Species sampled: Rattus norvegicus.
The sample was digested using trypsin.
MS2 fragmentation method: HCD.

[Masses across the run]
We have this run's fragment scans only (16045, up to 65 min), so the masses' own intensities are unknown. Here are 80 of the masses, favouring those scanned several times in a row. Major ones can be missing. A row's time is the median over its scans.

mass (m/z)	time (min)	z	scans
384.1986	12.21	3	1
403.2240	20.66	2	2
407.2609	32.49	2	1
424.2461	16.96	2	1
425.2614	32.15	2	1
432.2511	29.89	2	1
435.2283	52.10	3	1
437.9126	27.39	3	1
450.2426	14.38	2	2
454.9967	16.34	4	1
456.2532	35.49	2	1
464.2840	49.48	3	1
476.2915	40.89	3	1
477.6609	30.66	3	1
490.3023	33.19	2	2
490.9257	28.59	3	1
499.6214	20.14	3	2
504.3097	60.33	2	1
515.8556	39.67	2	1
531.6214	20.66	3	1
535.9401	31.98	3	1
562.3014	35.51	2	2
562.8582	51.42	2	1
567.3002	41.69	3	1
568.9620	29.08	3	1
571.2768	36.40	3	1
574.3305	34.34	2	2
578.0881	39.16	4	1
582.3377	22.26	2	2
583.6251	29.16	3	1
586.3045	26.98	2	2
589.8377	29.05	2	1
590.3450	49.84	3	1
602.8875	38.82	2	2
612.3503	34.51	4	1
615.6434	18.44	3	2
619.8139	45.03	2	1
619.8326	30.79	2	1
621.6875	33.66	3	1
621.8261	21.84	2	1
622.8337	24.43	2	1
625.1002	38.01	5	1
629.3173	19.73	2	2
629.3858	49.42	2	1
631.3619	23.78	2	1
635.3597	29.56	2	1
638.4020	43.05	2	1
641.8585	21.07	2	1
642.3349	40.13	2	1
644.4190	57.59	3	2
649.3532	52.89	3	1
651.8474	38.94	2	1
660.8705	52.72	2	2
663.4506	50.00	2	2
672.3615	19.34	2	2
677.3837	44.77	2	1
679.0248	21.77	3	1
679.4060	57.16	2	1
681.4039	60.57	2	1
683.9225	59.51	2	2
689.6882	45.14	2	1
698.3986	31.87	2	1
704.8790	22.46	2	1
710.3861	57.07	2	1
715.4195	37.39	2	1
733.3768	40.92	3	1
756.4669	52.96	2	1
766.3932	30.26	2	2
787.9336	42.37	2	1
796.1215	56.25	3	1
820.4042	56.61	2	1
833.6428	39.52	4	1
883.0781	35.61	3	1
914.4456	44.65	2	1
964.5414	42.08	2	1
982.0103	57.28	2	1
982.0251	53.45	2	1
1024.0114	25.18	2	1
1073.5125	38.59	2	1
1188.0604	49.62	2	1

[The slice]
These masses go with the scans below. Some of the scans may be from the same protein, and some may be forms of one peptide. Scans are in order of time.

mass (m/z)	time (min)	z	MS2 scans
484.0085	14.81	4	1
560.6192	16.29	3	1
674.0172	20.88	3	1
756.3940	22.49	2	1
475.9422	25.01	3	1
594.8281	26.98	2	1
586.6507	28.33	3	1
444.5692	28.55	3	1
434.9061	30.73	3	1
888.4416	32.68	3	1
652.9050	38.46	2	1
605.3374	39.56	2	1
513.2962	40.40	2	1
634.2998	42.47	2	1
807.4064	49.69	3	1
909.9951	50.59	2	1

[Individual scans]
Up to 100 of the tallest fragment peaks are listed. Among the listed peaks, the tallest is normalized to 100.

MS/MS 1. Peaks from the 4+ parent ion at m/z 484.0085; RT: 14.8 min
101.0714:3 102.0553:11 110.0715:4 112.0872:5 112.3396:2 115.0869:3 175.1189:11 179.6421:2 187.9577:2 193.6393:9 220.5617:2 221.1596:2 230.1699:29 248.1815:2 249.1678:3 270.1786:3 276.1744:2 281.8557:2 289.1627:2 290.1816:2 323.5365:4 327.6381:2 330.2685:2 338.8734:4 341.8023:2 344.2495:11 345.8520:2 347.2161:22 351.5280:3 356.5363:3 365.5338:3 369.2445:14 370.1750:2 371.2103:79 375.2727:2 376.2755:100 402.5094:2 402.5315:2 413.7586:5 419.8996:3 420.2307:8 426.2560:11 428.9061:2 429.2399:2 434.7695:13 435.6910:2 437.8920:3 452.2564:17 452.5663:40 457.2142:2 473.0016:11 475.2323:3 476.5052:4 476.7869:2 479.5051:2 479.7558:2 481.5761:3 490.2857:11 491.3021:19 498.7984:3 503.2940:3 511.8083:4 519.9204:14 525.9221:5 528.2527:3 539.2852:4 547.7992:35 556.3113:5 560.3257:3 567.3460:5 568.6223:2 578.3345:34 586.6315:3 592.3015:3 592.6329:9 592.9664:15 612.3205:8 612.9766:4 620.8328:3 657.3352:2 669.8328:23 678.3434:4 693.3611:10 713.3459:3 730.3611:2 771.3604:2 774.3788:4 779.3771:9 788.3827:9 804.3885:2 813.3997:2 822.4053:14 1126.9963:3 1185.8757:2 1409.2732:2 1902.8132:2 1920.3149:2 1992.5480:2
Leading candidate: [+229.1629]-RPTAGRQDEDSDK[+229.1629] (near certain, 99%)
Protein: V-type proton ATPase subunit a (Tcirg1, A0A8I5ZND3)
Identified fragments: 101.0714 = imm Q | 102.0553 = imm E | 112.0872 = imm R-NH3 | 193.6393 = b1++ | 230.1699 = cleaved tag | 290.1816 = b6+++ | 371.2103 = b8+++ | 376.2755 = y1 | 426.2560 = b6-NH3++ | 434.7695 = b6++ | 452.5663 = b10+++ | 457.2142 = GRQD internal | 479.5051 = precursor-H2O++++ | 479.7558 = precursor-NH3++++ | 481.5761 = b11+++ | 490.2857 = b7-NH3++ | 491.3021 = y2 | 498.7984 = b7++ | 519.9204 = b12+++ | 547.7992 = b8-NH3++ | 556.3113 = b8++ | 560.3257 = y3-H2O | 567.3460 = b3-NH3 | 578.3345 = y3 | 612.3205 = b9-NH3++ | 620.8328 = b9++ | 669.8328 = b10-NH3++ | 678.3434 = b10++ | 693.3611 = y4 | 713.3459 = b11-NH3++ | 774.3788 = y12++ | 779.3771 = b12++ | 804.3885 = y5-H2O | 822.4053 = y5

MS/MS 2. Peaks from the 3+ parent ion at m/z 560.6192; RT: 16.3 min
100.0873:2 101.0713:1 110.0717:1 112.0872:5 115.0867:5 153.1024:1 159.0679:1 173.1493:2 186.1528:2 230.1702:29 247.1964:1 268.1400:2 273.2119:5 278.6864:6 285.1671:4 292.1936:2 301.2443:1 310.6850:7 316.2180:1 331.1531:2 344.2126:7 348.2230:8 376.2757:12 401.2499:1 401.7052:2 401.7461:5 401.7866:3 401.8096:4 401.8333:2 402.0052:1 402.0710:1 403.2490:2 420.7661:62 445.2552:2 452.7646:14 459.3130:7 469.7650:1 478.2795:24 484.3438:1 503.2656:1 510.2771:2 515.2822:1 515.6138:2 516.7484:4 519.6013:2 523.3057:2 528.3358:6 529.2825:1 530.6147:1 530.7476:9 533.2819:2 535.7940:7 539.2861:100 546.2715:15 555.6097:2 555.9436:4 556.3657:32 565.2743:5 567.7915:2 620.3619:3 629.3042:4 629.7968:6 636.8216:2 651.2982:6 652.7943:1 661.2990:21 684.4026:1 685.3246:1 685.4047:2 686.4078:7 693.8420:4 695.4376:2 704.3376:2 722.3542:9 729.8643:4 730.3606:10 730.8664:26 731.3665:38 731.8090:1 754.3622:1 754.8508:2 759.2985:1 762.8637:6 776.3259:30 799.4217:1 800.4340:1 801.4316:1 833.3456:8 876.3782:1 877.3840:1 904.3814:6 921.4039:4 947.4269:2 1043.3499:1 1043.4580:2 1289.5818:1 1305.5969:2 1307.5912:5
Leading candidate: [+229.1629]-NSDDDGARPM[+15.9949]K[+229.1629] (near certain, 99%)
Protein: Dedicator of cytokinesis 10 (Dock10, A0ABK0KZN9)
Identified fragments: 112.0872 = imm R-NH3 | 230.1702 = cleaved tag | 278.6864 = y3-CH4SO++ | 285.1671 = GAR internal | 310.6850 = y3++ | 316.2180 = a1 | 344.2126 = b1 | 376.2757 = y1 | 403.2490 = a2 | 420.7661 = y6-CH4SO++ | 452.7646 = y6++ | 459.3130 = y2-CH4SO | 478.2795 = y7-CH4SO++ | 510.2771 = y7++ | 523.3057 = y2 | 530.7476 = b8++ | 535.7940 = y8-CH4SO++ | 539.2861 = precursor-CH4SO+++ | 546.2715 = b3 | 556.3657 = y3-CH4SO | 567.7915 = y8++ | 620.3619 = y3 | 652.7943 = b10++ | 661.2990 = b4 | 759.2985 = b5-NH3 | 776.3259 = b5 | 833.3456 = b6 | 904.3814 = b7 | 1043.4580 = b8-NH3

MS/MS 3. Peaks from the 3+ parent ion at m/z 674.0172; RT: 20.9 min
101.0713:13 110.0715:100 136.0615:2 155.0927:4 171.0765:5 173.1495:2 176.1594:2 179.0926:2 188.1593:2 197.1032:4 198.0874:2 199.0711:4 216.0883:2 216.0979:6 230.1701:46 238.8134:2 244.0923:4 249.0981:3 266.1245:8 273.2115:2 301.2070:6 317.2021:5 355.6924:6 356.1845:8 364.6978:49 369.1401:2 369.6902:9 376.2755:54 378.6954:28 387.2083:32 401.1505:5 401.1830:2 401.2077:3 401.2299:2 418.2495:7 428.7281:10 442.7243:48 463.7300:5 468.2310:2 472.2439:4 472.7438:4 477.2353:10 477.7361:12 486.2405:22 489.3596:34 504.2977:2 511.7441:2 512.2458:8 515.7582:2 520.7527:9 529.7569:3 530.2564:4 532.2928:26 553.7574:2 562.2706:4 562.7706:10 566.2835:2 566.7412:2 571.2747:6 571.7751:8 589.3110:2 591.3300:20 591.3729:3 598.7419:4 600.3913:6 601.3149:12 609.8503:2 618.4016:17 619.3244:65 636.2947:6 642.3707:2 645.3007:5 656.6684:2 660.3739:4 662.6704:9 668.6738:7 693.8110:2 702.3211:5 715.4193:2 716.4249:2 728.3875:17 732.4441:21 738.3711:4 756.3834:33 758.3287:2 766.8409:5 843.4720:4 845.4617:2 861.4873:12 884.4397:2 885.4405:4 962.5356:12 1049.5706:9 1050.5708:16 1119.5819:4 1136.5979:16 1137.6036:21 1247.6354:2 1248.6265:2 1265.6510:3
Leading candidate: [+229.1629]-STNSHQSSTENELK[+229.1629] (near certain, 99%)
Protein: R3H domain containing 1 (R3hdm1, A0A8I5ZLR3)
Identified fragments: 101.0713 = imm Q | 110.0715 = imm H | 198.0874 = TN-H2O internal | 216.0979 = TN internal | 230.1701 = cleaved tag | 244.0923 = EN internal | 266.1245 = HQ internal | 317.2021 = b1 | 369.6902 = b5-H2O++ | 376.2755 = y1 | 378.6954 = b5++ | 418.2495 = b2 | 442.7243 = b6++ | 477.2353 = b7-H2O++ | 477.7361 = b7-H2O++ M+1 | 486.2405 = b7++ | 489.3596 = y2 | 504.2977 = a3 | 520.7527 = b8-H2O++ | 529.7569 = b8++ | 530.2564 = b8++ M+1 | 532.2928 = b3 | 571.2747 = b9-H2O++ | 571.7751 = b9-H2O++ M+1 | 591.3300 = a4 | 600.3913 = y3-H2O | 601.3149 = b4-H2O | 618.4016 = y3 | 619.3244 = b4 | 636.2947 = b10-NH3++ | 715.4193 = y4-NH3 | 728.3875 = a5 | 732.4441 = y4 | 738.3711 = b5-H2O | 756.3834 = b5 | 843.4720 = y5-H2O | 861.4873 = y5 | 884.4397 = b6 | 962.5356 = y6 | 1049.5706 = y7 | 1119.5819 = y8-NH3 | 1136.5979 = y8 | 1137.6036 = y8 M+1 | 1247.6354 = y9-NH3

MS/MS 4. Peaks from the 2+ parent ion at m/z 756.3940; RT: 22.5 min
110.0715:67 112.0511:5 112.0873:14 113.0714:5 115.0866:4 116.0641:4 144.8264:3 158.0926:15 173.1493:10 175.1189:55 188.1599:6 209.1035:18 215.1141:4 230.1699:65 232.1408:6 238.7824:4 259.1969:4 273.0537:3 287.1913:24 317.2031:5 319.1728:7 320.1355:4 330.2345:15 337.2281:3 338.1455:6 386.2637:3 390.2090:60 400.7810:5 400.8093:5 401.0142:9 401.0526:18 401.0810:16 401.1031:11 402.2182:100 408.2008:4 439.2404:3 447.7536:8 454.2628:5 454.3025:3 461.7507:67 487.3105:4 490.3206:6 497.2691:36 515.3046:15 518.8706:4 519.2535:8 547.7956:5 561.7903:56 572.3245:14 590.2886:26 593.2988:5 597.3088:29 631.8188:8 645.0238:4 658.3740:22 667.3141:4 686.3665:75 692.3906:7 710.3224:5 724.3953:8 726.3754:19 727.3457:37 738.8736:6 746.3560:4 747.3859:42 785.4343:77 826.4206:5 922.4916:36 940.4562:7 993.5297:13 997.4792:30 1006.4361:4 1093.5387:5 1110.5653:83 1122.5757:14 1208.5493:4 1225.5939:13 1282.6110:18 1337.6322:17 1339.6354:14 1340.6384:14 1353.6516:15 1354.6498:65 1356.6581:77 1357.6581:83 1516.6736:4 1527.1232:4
Leading candidate: [+229.1629]-GDLGNVHAEASGR (near certain, 99%)
Protein: Copper chaperone for superoxide dismutase (Ccs, Q9JK72)
Identified fragments: 110.0715 = imm H | 112.0873 = imm R-NH3 | 158.0926 = y1-NH3 | 175.1189 = y1 | 209.1035 = HA internal | 215.1141 = y2-NH3 | 230.1699 = cleaved tag | 232.1408 = y2 | 259.1969 = a1 | 287.1913 = b1 | 319.1728 = y3 | 320.1355 = HAE-H2O internal | 338.1455 = HAE internal | 390.2090 = y4 | 402.2182 = b2 | 408.2008 = GNVH internal | 461.7507 = b7++ | 487.3105 = a3 | 497.2691 = b8++ | 515.3046 = b3 | 519.2535 = y5 | 561.7903 = b9++ | 572.3245 = b4 | 590.2886 = y6 | 597.3088 = b10++ | 631.8188 = b11-H2O++ | 658.3740 = a5 | 686.3665 = b5 | 710.3224 = y7-NH3 | 727.3457 = y7 | 747.3859 = precursor-H2O++ | 785.4343 = b6 | 826.4206 = y8 | 922.4916 = b7 | 940.4562 = y9 | 993.5297 = b8 | 997.4792 = y10 | 1093.5387 = y11-NH3 | 1110.5653 = y11 | 1122.5757 = b9 | 1225.5939 = y12

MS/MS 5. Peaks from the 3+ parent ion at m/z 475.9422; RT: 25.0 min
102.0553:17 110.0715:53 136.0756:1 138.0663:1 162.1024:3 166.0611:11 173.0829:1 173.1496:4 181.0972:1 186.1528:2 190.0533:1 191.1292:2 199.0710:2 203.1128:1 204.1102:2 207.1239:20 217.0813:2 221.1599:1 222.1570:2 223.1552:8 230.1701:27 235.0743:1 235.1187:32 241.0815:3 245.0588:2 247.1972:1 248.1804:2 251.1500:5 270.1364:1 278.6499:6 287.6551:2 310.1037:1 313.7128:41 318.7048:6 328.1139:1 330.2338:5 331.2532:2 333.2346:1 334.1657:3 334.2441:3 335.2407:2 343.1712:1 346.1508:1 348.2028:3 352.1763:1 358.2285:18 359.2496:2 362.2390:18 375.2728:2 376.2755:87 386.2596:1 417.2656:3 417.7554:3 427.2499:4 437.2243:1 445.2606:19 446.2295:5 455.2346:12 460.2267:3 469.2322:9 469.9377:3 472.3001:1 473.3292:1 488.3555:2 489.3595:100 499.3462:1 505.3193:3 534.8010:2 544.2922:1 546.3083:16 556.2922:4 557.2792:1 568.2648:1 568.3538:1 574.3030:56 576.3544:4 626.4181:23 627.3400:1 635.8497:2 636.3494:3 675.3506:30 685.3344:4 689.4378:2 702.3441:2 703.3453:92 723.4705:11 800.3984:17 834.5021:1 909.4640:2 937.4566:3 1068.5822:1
Leading candidate: [+229.1629]-QSEEPHIK[+229.1629] (near certain, 99%)
Protein: Dedicator of cytokinesis 10 (Dock10, A0ABK0KZN9)
Identified fragments: 102.0553 = imm E | 110.0715 = imm H | 199.0710 = SE-H2O internal | 207.1239 = PH-CO internal | 217.0813 = SE internal | 223.1552 = HI-CO internal | 230.1701 = cleaved tag | 235.1187 = PH internal | 251.1500 = HI internal | 313.7128 = y3++ | 330.2338 = a1 | 348.2028 = PHI internal | 358.2285 = b1 | 359.2496 = y1-NH3 | 362.2390 = y4++ | 376.2755 = y1 | 417.2656 = a2 | 417.7554 = y5-H2O++ | 427.2499 = b2-H2O | 445.2606 = b2 | 460.2267 = b6-H2O++ | 469.2322 = b6++ | 469.9377 = precursor-H2O+++ | 489.3595 = y2 | 534.8010 = y7++ | 546.3083 = a3 | 556.2922 = b3-H2O | 557.2792 = b3-NH3 | 574.3030 = b3 | 626.4181 = y3 | 675.3506 = a4 | 685.3344 = b4-H2O | 703.3453 = b4 | 723.4705 = y4 | 800.3984 = b5 | 834.5021 = y5-H2O | 909.4640 = a6 | 937.4566 = b6 | 1068.5822 = y7

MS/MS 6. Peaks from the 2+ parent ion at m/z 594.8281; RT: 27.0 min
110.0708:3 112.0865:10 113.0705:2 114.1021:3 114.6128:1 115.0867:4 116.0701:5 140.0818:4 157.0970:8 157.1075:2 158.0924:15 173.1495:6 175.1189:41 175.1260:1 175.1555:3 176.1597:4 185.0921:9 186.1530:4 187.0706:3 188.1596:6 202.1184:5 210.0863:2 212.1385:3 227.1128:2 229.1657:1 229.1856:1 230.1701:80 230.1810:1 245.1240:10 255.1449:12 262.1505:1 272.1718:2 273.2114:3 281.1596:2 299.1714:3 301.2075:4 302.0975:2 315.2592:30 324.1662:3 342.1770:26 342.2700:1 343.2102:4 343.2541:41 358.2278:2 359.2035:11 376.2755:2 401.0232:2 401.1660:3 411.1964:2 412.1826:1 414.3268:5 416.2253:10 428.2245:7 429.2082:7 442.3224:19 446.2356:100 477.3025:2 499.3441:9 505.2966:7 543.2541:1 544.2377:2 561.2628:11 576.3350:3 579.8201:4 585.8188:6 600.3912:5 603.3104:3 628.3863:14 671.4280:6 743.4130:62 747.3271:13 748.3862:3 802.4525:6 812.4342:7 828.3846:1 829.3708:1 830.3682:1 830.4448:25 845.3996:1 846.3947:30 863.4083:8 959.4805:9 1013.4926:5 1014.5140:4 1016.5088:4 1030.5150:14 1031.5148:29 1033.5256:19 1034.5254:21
Leading candidate: [+229.1629]-IVGEDSPSR (near certain, 99%)
Protein: Nuclear receptor co-repressor 2 (Ncor2, A0A0G2JU91)
Identified fragments: 112.0865 = imm R-NH3 | 157.0970 = VG internal | 157.1075 = y1-H2O | 158.0924 = y1-NH3 | 175.1189 = y1 | 185.0921 = SP internal | 187.0706 = GE internal | 230.1701 = cleaved tag | 245.1240 = y2-NH3 | 262.1505 = y2 | 302.0975 = GED internal | 315.2592 = a1 | 342.1770 = y3-NH3 | 343.2541 = b1 | 359.2035 = y3 | 401.1660 = VGED internal | 414.3268 = a2 | 428.2245 = y4-H2O | 429.2082 = y4-NH3 | 442.3224 = b2 | 446.2356 = y4 | 499.3441 = b3 | 543.2541 = y5-H2O | 544.2377 = y5-NH3 | 561.2628 = y5 | 585.8188 = precursor-H2O++ | 600.3912 = a4 | 628.3863 = b4 | 743.4130 = b5 | 747.3271 = y7 | 802.4525 = a6 | 812.4342 = b6-H2O | 828.3846 = y8-H2O | 829.3708 = y8-NH3 | 830.3682 = y8-NH3 M+1 | 830.4448 = b6 | 846.3947 = y8

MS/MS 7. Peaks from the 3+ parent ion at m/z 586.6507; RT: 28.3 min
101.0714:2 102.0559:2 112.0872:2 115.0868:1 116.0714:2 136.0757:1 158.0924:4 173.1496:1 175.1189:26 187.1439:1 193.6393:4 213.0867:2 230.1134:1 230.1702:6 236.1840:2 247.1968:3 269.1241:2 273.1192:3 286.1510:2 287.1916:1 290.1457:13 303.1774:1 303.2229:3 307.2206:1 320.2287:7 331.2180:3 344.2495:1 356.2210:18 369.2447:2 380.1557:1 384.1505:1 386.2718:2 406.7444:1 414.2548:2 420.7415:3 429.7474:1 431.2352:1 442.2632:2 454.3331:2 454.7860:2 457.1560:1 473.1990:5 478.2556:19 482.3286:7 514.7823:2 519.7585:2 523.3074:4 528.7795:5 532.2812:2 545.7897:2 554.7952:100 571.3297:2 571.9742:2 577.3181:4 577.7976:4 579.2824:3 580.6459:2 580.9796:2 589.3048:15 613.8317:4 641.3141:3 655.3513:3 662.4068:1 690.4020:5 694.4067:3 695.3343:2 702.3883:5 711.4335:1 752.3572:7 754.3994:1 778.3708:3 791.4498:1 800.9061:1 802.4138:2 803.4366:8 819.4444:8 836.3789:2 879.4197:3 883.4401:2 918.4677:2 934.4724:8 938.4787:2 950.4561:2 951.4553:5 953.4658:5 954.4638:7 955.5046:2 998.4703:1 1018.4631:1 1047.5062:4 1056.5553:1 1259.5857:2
Leading candidate: [+229.1629]-RIPDEDTIGTQQR (near certain, 99%)
Protein: R3H domain containing 1 (R3hdm1, A0A8I5ZLR3)
Identified fragments: 101.0714 = imm Q | 102.0559 = imm E | 112.0872 = imm R-NH3 | 158.0924 = y1-NH3 | 175.1189 = y1 | 193.6393 = b1++ | 230.1702 = cleaved tag | 286.1510 = y2-NH3 | 303.1774 = y2 | 356.2210 = b4++ | 386.2718 = b1 | 420.7415 = b5++ | 431.2352 = y3 | 457.1560 = PDED internal | 478.2556 = b6++ | 482.3286 = b2-NH3 | 528.7795 = b7++ | 532.2812 = y4 | 580.6459 = precursor-H2O+++ | 580.9796 = precursor-NH3+++ | 589.3048 = y5 | 613.8317 = b9++ | 655.3513 = b10-H2O++ | 694.4067 = b4-NH3 | 702.3883 = y6 | 711.4335 = b4 | 803.4366 = y7 | 918.4677 = y8 | 938.4787 = b6-NH3 | 955.5046 = b6 | 1047.5062 = y9 | 1056.5553 = b7 | 1259.5857 = y11
Another precursor seems to contribute: [+229.1629]-TM[+15.9949]YLEDR/2 at m/z 586.79, with 290.1457 = y2 | 641.3141 = b3 | 695.3343 = y5 | 754.3994 = b4 | 883.4401 = b5 | 998.4703 = b6

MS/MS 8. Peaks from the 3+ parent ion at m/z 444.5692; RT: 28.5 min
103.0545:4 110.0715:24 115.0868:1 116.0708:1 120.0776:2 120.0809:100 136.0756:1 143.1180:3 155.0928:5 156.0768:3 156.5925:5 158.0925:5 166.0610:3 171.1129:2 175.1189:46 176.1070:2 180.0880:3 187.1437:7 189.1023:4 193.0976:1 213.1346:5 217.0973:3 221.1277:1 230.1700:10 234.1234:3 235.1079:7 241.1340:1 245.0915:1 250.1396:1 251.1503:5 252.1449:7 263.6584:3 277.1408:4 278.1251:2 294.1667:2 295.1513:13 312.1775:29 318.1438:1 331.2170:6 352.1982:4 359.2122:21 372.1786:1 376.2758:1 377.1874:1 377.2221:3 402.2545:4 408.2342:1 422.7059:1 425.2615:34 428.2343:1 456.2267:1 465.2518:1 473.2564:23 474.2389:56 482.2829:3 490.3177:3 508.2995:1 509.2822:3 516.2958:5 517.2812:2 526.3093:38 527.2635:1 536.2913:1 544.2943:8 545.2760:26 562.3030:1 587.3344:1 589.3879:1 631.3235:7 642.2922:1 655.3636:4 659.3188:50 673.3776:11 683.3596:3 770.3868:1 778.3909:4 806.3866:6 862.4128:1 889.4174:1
Leading candidate: [+229.1629]-EN[+0.9840]ANFTIHR (near certain, 98%)
Protein: von Willebrand factor A domain-containing protein 5A (Vwa5a, Q75WE7)
Identified fragments: 110.0715 = imm H | 120.0809 = imm F | 156.5925 = y2++ | 158.0925 = y1-NH3 | 175.1189 = y1 | 213.1346 = y3++ | 230.1700 = cleaved tag | 251.1503 = IH internal | 263.6584 = y4++ | 294.1667 = y2-H2O | 295.1513 = y2-NH3 | 312.1775 = y2 | 331.2170 = a1 | 352.1982 = TIH internal | 359.2122 = b1 | 408.2342 = y3-NH3 | 425.2615 = y3 | 456.2267 = b2-H2O | 474.2389 = b2 | 508.2995 = y4-H2O | 509.2822 = y4-NH3 | 517.2812 = a3 | 526.3093 = y4 | 527.2635 = b3-H2O | 545.2760 = b3 | 631.3235 = a4 | 642.2922 = b4-NH3 | 655.3636 = y5-H2O | 659.3188 = b4 | 673.3776 = y5 | 770.3868 = y6-NH3 | 778.3909 = a5 | 806.3866 = b5 | 889.4174 = b6-H2O

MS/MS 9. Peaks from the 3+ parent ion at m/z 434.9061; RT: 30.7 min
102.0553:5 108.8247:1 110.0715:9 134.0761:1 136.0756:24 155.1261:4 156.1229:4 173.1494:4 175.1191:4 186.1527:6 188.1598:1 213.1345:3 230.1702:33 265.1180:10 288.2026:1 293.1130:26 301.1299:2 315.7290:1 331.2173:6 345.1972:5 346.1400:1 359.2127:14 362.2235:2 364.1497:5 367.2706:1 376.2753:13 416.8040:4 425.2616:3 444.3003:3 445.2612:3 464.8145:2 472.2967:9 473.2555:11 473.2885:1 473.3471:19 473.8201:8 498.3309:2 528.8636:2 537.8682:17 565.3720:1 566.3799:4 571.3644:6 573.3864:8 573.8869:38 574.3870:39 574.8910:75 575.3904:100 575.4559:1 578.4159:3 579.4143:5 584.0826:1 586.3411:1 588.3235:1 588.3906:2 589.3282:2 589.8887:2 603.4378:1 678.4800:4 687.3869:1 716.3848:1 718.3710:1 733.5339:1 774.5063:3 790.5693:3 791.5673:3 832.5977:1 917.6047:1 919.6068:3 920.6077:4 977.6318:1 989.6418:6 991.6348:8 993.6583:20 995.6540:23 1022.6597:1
Leading candidate: [+229.1629]-DQLEYHIR (likely, 70%)
Protein: Zinc finger and BTB domain containing 34 (Zbtb34, A0ABK0LP79), if the peptide is right
Identified fragments: 102.0553 = imm E | 110.0715 = imm H | 136.0756 = imm Y | 175.1191 = y1 | 213.1345 = y3++ | 230.1702 = cleaved tag | 288.2026 = y2 | 345.1972 = b1 | 425.2616 = y3 | 445.2612 = a2 | 473.2555 = b2 | 586.3411 = b3 | 588.3235 = y4

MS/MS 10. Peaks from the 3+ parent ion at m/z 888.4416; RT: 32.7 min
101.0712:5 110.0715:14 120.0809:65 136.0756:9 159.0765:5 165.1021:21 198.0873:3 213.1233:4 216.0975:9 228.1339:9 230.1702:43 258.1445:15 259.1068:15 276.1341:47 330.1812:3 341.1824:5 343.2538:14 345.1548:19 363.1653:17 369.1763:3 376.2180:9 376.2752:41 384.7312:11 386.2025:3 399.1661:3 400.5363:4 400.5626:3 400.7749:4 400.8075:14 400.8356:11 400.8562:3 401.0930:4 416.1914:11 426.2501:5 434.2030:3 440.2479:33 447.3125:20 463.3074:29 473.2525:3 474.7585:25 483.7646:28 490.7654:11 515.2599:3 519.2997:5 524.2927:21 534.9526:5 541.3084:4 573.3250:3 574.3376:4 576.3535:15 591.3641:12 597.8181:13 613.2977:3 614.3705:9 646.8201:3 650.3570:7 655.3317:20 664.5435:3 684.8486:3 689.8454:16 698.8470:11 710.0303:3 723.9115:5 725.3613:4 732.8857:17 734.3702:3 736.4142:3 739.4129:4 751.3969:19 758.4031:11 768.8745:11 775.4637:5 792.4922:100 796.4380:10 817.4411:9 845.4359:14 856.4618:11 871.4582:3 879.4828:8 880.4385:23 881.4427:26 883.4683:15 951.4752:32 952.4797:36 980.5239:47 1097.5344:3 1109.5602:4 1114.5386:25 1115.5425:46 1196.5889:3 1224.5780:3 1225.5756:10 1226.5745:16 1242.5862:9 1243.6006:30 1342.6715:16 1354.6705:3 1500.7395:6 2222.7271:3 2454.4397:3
Leading candidate: [+229.1629]-LPSSHQSVEDSASEPSGYEAK[+229.1629] (near certain, 99%)
Protein: Molybdopterin synthase catalytic subunit (Mocs2, Q6AY59)
Identified fragments: 101.0712 = imm Q | 110.0715 = imm H | 136.0756 = imm Y | 230.1702 = cleaved tag | 343.2538 = b1 | 376.2180 = b5++ | 376.2752 = y1 | 440.2479 = b6++ | 447.3125 = y2 | 474.7585 = b7-H2O++ | 483.7646 = b7++ | 490.7654 = y7++ | 524.2927 = b8-H2O++ | 576.3535 = y3 | 597.8181 = b9++ | 614.3705 = b4 | 646.8201 = b10-NH3++ | 655.3317 = b10++ | 689.8454 = b11-H2O++ | 698.8470 = b11++ | 725.3613 = b12-H2O++ | 734.3702 = b12++ | 739.4129 = y4 | 768.8745 = b13-H2O++ | 796.4380 = y5 | 879.4828 = b6 | 883.4683 = y6 | 980.5239 = y7 | 1109.5602 = y8 | 1196.5889 = y9 | 1354.6705 = y11

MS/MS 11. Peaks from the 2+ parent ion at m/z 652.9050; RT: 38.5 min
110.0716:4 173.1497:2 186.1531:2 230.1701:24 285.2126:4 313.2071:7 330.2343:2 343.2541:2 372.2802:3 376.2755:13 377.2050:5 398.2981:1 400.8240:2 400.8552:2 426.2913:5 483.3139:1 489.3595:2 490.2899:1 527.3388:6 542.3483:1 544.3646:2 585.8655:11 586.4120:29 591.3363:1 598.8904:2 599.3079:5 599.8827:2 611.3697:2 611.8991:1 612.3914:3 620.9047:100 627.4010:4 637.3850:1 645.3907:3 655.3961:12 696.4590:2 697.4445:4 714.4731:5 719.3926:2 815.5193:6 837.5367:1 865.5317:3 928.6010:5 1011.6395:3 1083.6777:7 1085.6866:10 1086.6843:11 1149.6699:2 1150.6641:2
Leading candidate: [+229.1629]-M[+15.9949]LTQPLK[+229.1629] (near certain, 99%)
Protein: Serine hydroxymethyltransferase (Shmt1, Q6TXG7)
Identified fragments: 230.1701 = cleaved tag | 376.2755 = y1 | 377.2050 = b1 | 426.2913 = b2-CH4SO | 489.3595 = y2 | 490.2899 = b2 | 527.3388 = b3-CH4SO | 586.4120 = y3 | 591.3363 = b3 | 620.9047 = precursor-CH4SO++ | 655.3961 = b4-CH4SO | 696.4590 = y4-H2O | 697.4445 = y4-NH3 | 714.4731 = y4 | 719.3926 = b4 | 815.5193 = y5 | 865.5317 = b6-CH4SO | 928.6010 = y6

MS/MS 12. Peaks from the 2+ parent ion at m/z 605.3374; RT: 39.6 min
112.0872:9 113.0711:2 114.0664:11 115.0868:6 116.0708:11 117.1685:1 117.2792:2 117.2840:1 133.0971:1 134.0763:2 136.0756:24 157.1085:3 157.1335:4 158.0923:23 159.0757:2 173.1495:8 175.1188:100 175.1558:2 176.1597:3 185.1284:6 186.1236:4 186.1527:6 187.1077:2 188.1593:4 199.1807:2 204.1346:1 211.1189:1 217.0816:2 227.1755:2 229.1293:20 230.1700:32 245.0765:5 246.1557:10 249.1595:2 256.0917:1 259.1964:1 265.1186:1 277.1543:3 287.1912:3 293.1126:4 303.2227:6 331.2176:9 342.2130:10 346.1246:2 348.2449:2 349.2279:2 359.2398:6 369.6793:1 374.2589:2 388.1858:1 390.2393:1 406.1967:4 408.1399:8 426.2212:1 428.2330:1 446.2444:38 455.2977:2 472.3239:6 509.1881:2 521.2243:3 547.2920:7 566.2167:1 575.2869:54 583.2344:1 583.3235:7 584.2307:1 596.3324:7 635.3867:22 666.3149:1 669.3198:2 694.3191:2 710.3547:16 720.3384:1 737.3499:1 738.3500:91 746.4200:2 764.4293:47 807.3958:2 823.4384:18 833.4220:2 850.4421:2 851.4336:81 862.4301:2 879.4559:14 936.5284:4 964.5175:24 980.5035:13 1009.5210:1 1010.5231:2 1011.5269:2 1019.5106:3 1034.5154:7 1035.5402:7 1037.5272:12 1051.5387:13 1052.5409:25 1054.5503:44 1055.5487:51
Leading candidate: [+229.1629]-TDEYLLAR (near certain, 99%)
Protein: Disabled homolog 2 (Dab2, O88797)
Identified fragments: 112.0872 = imm R-NH3 | 136.0756 = imm Y | 157.1085 = y1-H2O | 157.1335 = LA-CO internal | 158.0923 = y1-NH3 | 175.1188 = y1 | 185.1284 = LA internal | 199.1807 = LL-CO internal | 217.0816 = DE-CO internal | 227.1755 = LL internal | 229.1293 = y2-NH3 | 230.1700 = cleaved tag | 245.0765 = DE internal | 246.1557 = y2 | 249.1595 = YL-CO internal | 265.1186 = EY-CO internal | 277.1543 = YL internal | 293.1126 = EY internal | 303.2227 = a1 | 331.2176 = b1 | 342.2130 = y3-NH3 | 359.2398 = y3 | 388.1858 = EYL-H2O internal | 390.2393 = YLL internal | 406.1967 = EYL internal | 408.1399 = DEY internal | 428.2330 = b2-H2O | 446.2444 = b2 | 455.2977 = y4-NH3 | 472.3239 = y4 | 521.2243 = DEYL internal | 547.2920 = a3 | 575.2869 = b3 | 596.3324 = precursor-H2O++ | 635.3867 = y5 | 710.3547 = a4 | 720.3384 = b4-H2O | 738.3500 = b4 | 746.4200 = y6-H2O | 764.4293 = y6 | 823.4384 = a5 | 833.4220 = b5-H2O | 851.4336 = b5 | 862.4301 = y7-NH3 | 879.4559 = y7 | 936.5284 = a6 | 964.5175 = b6

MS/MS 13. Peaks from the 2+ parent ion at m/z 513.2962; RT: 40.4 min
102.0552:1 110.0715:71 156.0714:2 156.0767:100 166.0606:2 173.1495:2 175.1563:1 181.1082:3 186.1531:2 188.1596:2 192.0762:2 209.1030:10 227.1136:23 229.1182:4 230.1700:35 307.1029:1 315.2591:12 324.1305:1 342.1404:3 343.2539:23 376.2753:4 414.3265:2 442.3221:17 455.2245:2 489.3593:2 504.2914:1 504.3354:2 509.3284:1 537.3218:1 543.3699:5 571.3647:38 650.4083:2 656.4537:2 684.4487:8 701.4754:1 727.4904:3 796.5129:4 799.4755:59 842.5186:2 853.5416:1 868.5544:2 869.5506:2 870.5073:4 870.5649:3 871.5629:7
Leading candidate: [+229.1629]-IVEIDAH (near certain, 99%)
Protein: Proteasome subunit alpha type-5 (Psma5, P34064)
Identified fragments: 102.0552 = imm E | 110.0715 = imm H | 156.0767 = y1 | 209.1030 = y2-H2O | 227.1136 = y2 | 229.1182 = VE internal | 230.1700 = cleaved tag | 315.2591 = a1 | 324.1305 = y3-H2O | 342.1404 = y3 | 343.2539 = b1 | 414.3265 = a2 | 442.3221 = b2 | 455.2245 = y4 | 504.2914 = precursor-H2O++ | 543.3699 = a3 | 571.3647 = b3 | 656.4537 = a4 | 684.4487 = b4 | 799.4755 = b5 | 842.5186 = a6 | 870.5073 = b6

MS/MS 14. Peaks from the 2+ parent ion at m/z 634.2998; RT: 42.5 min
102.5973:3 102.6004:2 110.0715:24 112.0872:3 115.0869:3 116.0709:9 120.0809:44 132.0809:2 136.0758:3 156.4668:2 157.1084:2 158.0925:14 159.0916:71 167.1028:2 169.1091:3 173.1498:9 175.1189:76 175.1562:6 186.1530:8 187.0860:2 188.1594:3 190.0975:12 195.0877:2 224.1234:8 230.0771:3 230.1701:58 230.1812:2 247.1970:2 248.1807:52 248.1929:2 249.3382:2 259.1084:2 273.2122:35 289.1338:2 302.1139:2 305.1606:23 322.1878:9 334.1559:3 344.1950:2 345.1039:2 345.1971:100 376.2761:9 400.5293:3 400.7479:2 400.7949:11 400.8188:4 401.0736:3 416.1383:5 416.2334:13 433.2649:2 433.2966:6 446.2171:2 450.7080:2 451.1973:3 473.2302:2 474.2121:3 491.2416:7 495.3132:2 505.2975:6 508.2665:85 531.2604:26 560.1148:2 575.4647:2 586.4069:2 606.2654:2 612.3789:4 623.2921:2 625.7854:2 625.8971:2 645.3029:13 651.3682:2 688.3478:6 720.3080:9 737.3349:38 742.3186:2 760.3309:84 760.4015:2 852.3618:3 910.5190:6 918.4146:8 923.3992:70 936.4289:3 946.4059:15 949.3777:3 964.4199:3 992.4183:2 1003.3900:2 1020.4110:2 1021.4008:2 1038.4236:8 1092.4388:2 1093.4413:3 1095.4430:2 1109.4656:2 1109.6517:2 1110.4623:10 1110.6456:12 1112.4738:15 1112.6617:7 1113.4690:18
Leading candidate: [+229.1629]-N[+0.9840]ADNDWFR (near certain, 99%)
Protein: Ubiquitin-fold modifier-conjugating enzyme 1 (Ufc1, Q6BBI8)
Identified fragments: 112.0872 = imm R-NH3 | 120.0809 = imm F | 157.1084 = y1-H2O | 158.0925 = y1-NH3 | 159.0916 = imm W | 175.1189 = y1 | 230.0771 = DN internal | 230.1701 = cleaved tag | 302.1139 = DW internal | 305.1606 = y2-NH3 | 322.1878 = y2 | 334.1559 = WF internal | 345.1039 = DND internal | 345.1971 = b1 | 416.1383 = ADND internal | 416.2334 = b2 | 491.2416 = y3-NH3 | 508.2665 = y3 | 531.2604 = b3 | 606.2654 = y4-NH3 | 623.2921 = y4 | 625.7854 = precursor-NH3++ | 645.3029 = b4 | 720.3080 = y5-NH3 | 737.3349 = y5 | 742.3186 = b5-H2O | 760.3309 = b5 | 852.3618 = y6 | 918.4146 = a6 | 923.3992 = y7 | 946.4059 = b6

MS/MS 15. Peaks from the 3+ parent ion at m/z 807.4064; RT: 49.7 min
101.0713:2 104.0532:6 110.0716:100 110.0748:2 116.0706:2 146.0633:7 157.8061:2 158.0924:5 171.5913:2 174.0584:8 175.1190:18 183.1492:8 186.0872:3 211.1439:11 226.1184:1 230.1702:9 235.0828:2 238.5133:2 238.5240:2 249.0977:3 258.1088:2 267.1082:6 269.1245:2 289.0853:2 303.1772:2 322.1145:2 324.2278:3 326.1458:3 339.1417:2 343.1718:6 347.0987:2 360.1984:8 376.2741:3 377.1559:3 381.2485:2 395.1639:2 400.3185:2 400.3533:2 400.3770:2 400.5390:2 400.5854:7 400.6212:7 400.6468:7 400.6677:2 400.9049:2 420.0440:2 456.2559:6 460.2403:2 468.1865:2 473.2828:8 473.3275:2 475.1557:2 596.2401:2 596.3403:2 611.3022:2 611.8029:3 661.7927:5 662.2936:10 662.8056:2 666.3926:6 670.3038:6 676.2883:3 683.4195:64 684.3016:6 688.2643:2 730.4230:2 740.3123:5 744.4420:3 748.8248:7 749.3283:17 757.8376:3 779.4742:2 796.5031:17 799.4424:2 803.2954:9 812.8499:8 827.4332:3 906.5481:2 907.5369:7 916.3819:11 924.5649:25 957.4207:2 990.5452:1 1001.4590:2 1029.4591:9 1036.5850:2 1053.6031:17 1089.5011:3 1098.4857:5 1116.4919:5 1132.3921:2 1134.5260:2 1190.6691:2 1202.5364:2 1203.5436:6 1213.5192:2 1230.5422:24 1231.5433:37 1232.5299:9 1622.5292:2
Leading candidate: [+42.0106]-MDDQRDLISNHEQLPILGQR (near certain, 99%)
Protein: H-2 class II histocompatibility antigen gamma chain (Cd74, P10247)
Identified fragments: 101.0713 = imm Q | 104.0532 = imm M | 110.0716 = imm H | 146.0633 = a1 | 158.0924 = y1-NH3 | 174.0584 = b1 | 175.1190 = y1 | 183.1492 = LP-CO internal | 186.0872 = GQ internal | 211.1439 = LP internal | 249.0977 = HE-H2O internal | 258.1088 = EQ internal | 267.1082 = HE internal | 289.0853 = b2 | 303.1772 = y2 | 324.2278 = LPI internal | 339.1417 = SNH internal | 343.1718 = y3-NH3 | 360.1984 = y3 | 377.1559 = HEQ-H2O internal | 381.2485 = PILG internal | 395.1639 = HEQ internal | 456.2559 = y4-NH3 | 468.1865 = SNHE internal | 473.2828 = y4 | 666.3926 = y6-NH3 | 683.4195 = y6 | 684.3016 = b11++ | 688.2643 = b5 | 740.3123 = b12-NH3++ | 748.8248 = b12++ | 779.4742 = y7-NH3 | 796.5031 = y7 | 803.2954 = b6 | 812.8499 = b13++ | 907.5369 = y8-NH3 | 916.3819 = b7 | 924.5649 = y8 | 1029.4591 = b8 | 1036.5850 = y9-NH3 | 1053.6031 = y9 | 1098.4857 = b9-H2O | 1116.4919 = b9 | 1190.6691 = y10 | 1213.5192 = b10-NH3 | 1230.5422 = b10

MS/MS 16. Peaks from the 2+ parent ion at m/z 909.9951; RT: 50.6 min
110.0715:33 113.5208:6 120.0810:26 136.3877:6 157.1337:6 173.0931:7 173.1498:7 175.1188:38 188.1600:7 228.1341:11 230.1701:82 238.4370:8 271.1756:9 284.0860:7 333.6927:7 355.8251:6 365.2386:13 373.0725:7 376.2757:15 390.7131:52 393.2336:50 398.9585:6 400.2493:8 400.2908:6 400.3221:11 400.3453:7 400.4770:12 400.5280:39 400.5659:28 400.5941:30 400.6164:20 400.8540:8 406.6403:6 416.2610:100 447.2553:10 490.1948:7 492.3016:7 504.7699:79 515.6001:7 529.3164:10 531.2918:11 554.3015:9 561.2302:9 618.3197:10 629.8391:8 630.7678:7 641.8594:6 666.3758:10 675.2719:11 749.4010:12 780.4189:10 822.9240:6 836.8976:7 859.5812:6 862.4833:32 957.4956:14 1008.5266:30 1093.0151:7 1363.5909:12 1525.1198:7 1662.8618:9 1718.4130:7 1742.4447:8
Leading candidate: [+229.1629]-YVQELPLESDGALR (near certain, 99%)
Protein: von Willebrand factor A domain-containing protein 5A (Vwa5a, Q75WE7)
Identified fragments: 175.1188 = y1 | 230.1701 = cleaved tag | 271.1756 = y2-NH3 | 365.2386 = a1 | 393.2336 = b1 | 416.2610 = y4 | 492.3016 = b2 | 531.2918 = y5 | 618.3197 = y6 | 749.4010 = b4 | 862.4833 = b5 | 957.4956 = y9

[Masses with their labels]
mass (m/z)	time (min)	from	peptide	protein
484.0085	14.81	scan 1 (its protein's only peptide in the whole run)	[+229.1629]-RPTAGRQDEDSDK[+229.1629]	Tcirg1 (rests on one peptide)
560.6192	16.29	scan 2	[+229.1629]-NSDDDGARPM[+15.9949]K[+229.1629]	Dock10
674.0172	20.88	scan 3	[+229.1629]-STNSHQSSTENELK[+229.1629]	R3hdm1
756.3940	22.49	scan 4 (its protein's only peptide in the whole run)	[+229.1629]-GDLGNVHAEASGR	Ccs (rests on one peptide)
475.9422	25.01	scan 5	[+229.1629]-QSEEPHIK[+229.1629]	Dock10
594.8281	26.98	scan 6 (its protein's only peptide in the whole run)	[+229.1629]-IVGEDSPSR	Ncor2 (rests on one peptide)
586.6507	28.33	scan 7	[+229.1629]-RIPDEDTIGTQQR	R3hdm1
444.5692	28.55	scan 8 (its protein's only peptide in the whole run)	[+229.1629]-EN[+0.9840]ANFTIHR	Vwa5a (rests on one peptide)
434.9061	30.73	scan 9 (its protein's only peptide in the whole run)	[+229.1629]-DQLEYHIR (uncertain)	Zbtb34, if the peptide is right (rests on one peptide)
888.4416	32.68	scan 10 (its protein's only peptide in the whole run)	[+229.1629]-LPSSHQSVEDSASEPSGYEAK[+229.1629]	Mocs2 (rests on one peptide)
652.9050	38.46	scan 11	[+229.1629]-M[+15.9949]LTQPLK[+229.1629]	Shmt1
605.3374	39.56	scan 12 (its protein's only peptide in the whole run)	[+229.1629]-TDEYLLAR	Dab2 (rests on one peptide)
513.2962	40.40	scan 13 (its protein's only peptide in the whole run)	[+229.1629]-IVEIDAH	Psma5 (rests on one peptide)
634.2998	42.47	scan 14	[+229.1629]-N[+0.9840]ADNDWFR	Ufc1
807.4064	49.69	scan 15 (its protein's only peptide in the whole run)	[+42.0106]-MDDQRDLISNHEQLPILGQR	Cd74 (rests on one peptide)
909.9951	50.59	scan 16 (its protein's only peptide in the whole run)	[+229.1629]-YVQELPLESDGALR	Vwa5a (rests on one peptide)

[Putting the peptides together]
- Scans 2 and 5: 2 peptides of Dedicator of cytokinesis 10 (Dock10, A0ABK0KZN9). These scans cover residues 487-494 and 717-727 of its 2209 residues.
- Scans 3 and 7: 2 peptides of R3H domain containing 1 (R3hdm1, A0A8I5ZLR3). These scans cover residues 270-282 and 296-309 of its 1089 residues.
- Scans 8 and 16: 2 peptides of von Willebrand factor A domain-containing protein 5A (Vwa5a, Q75WE7). These scans cover residues 129-142 and 539-547 of its 822 residues.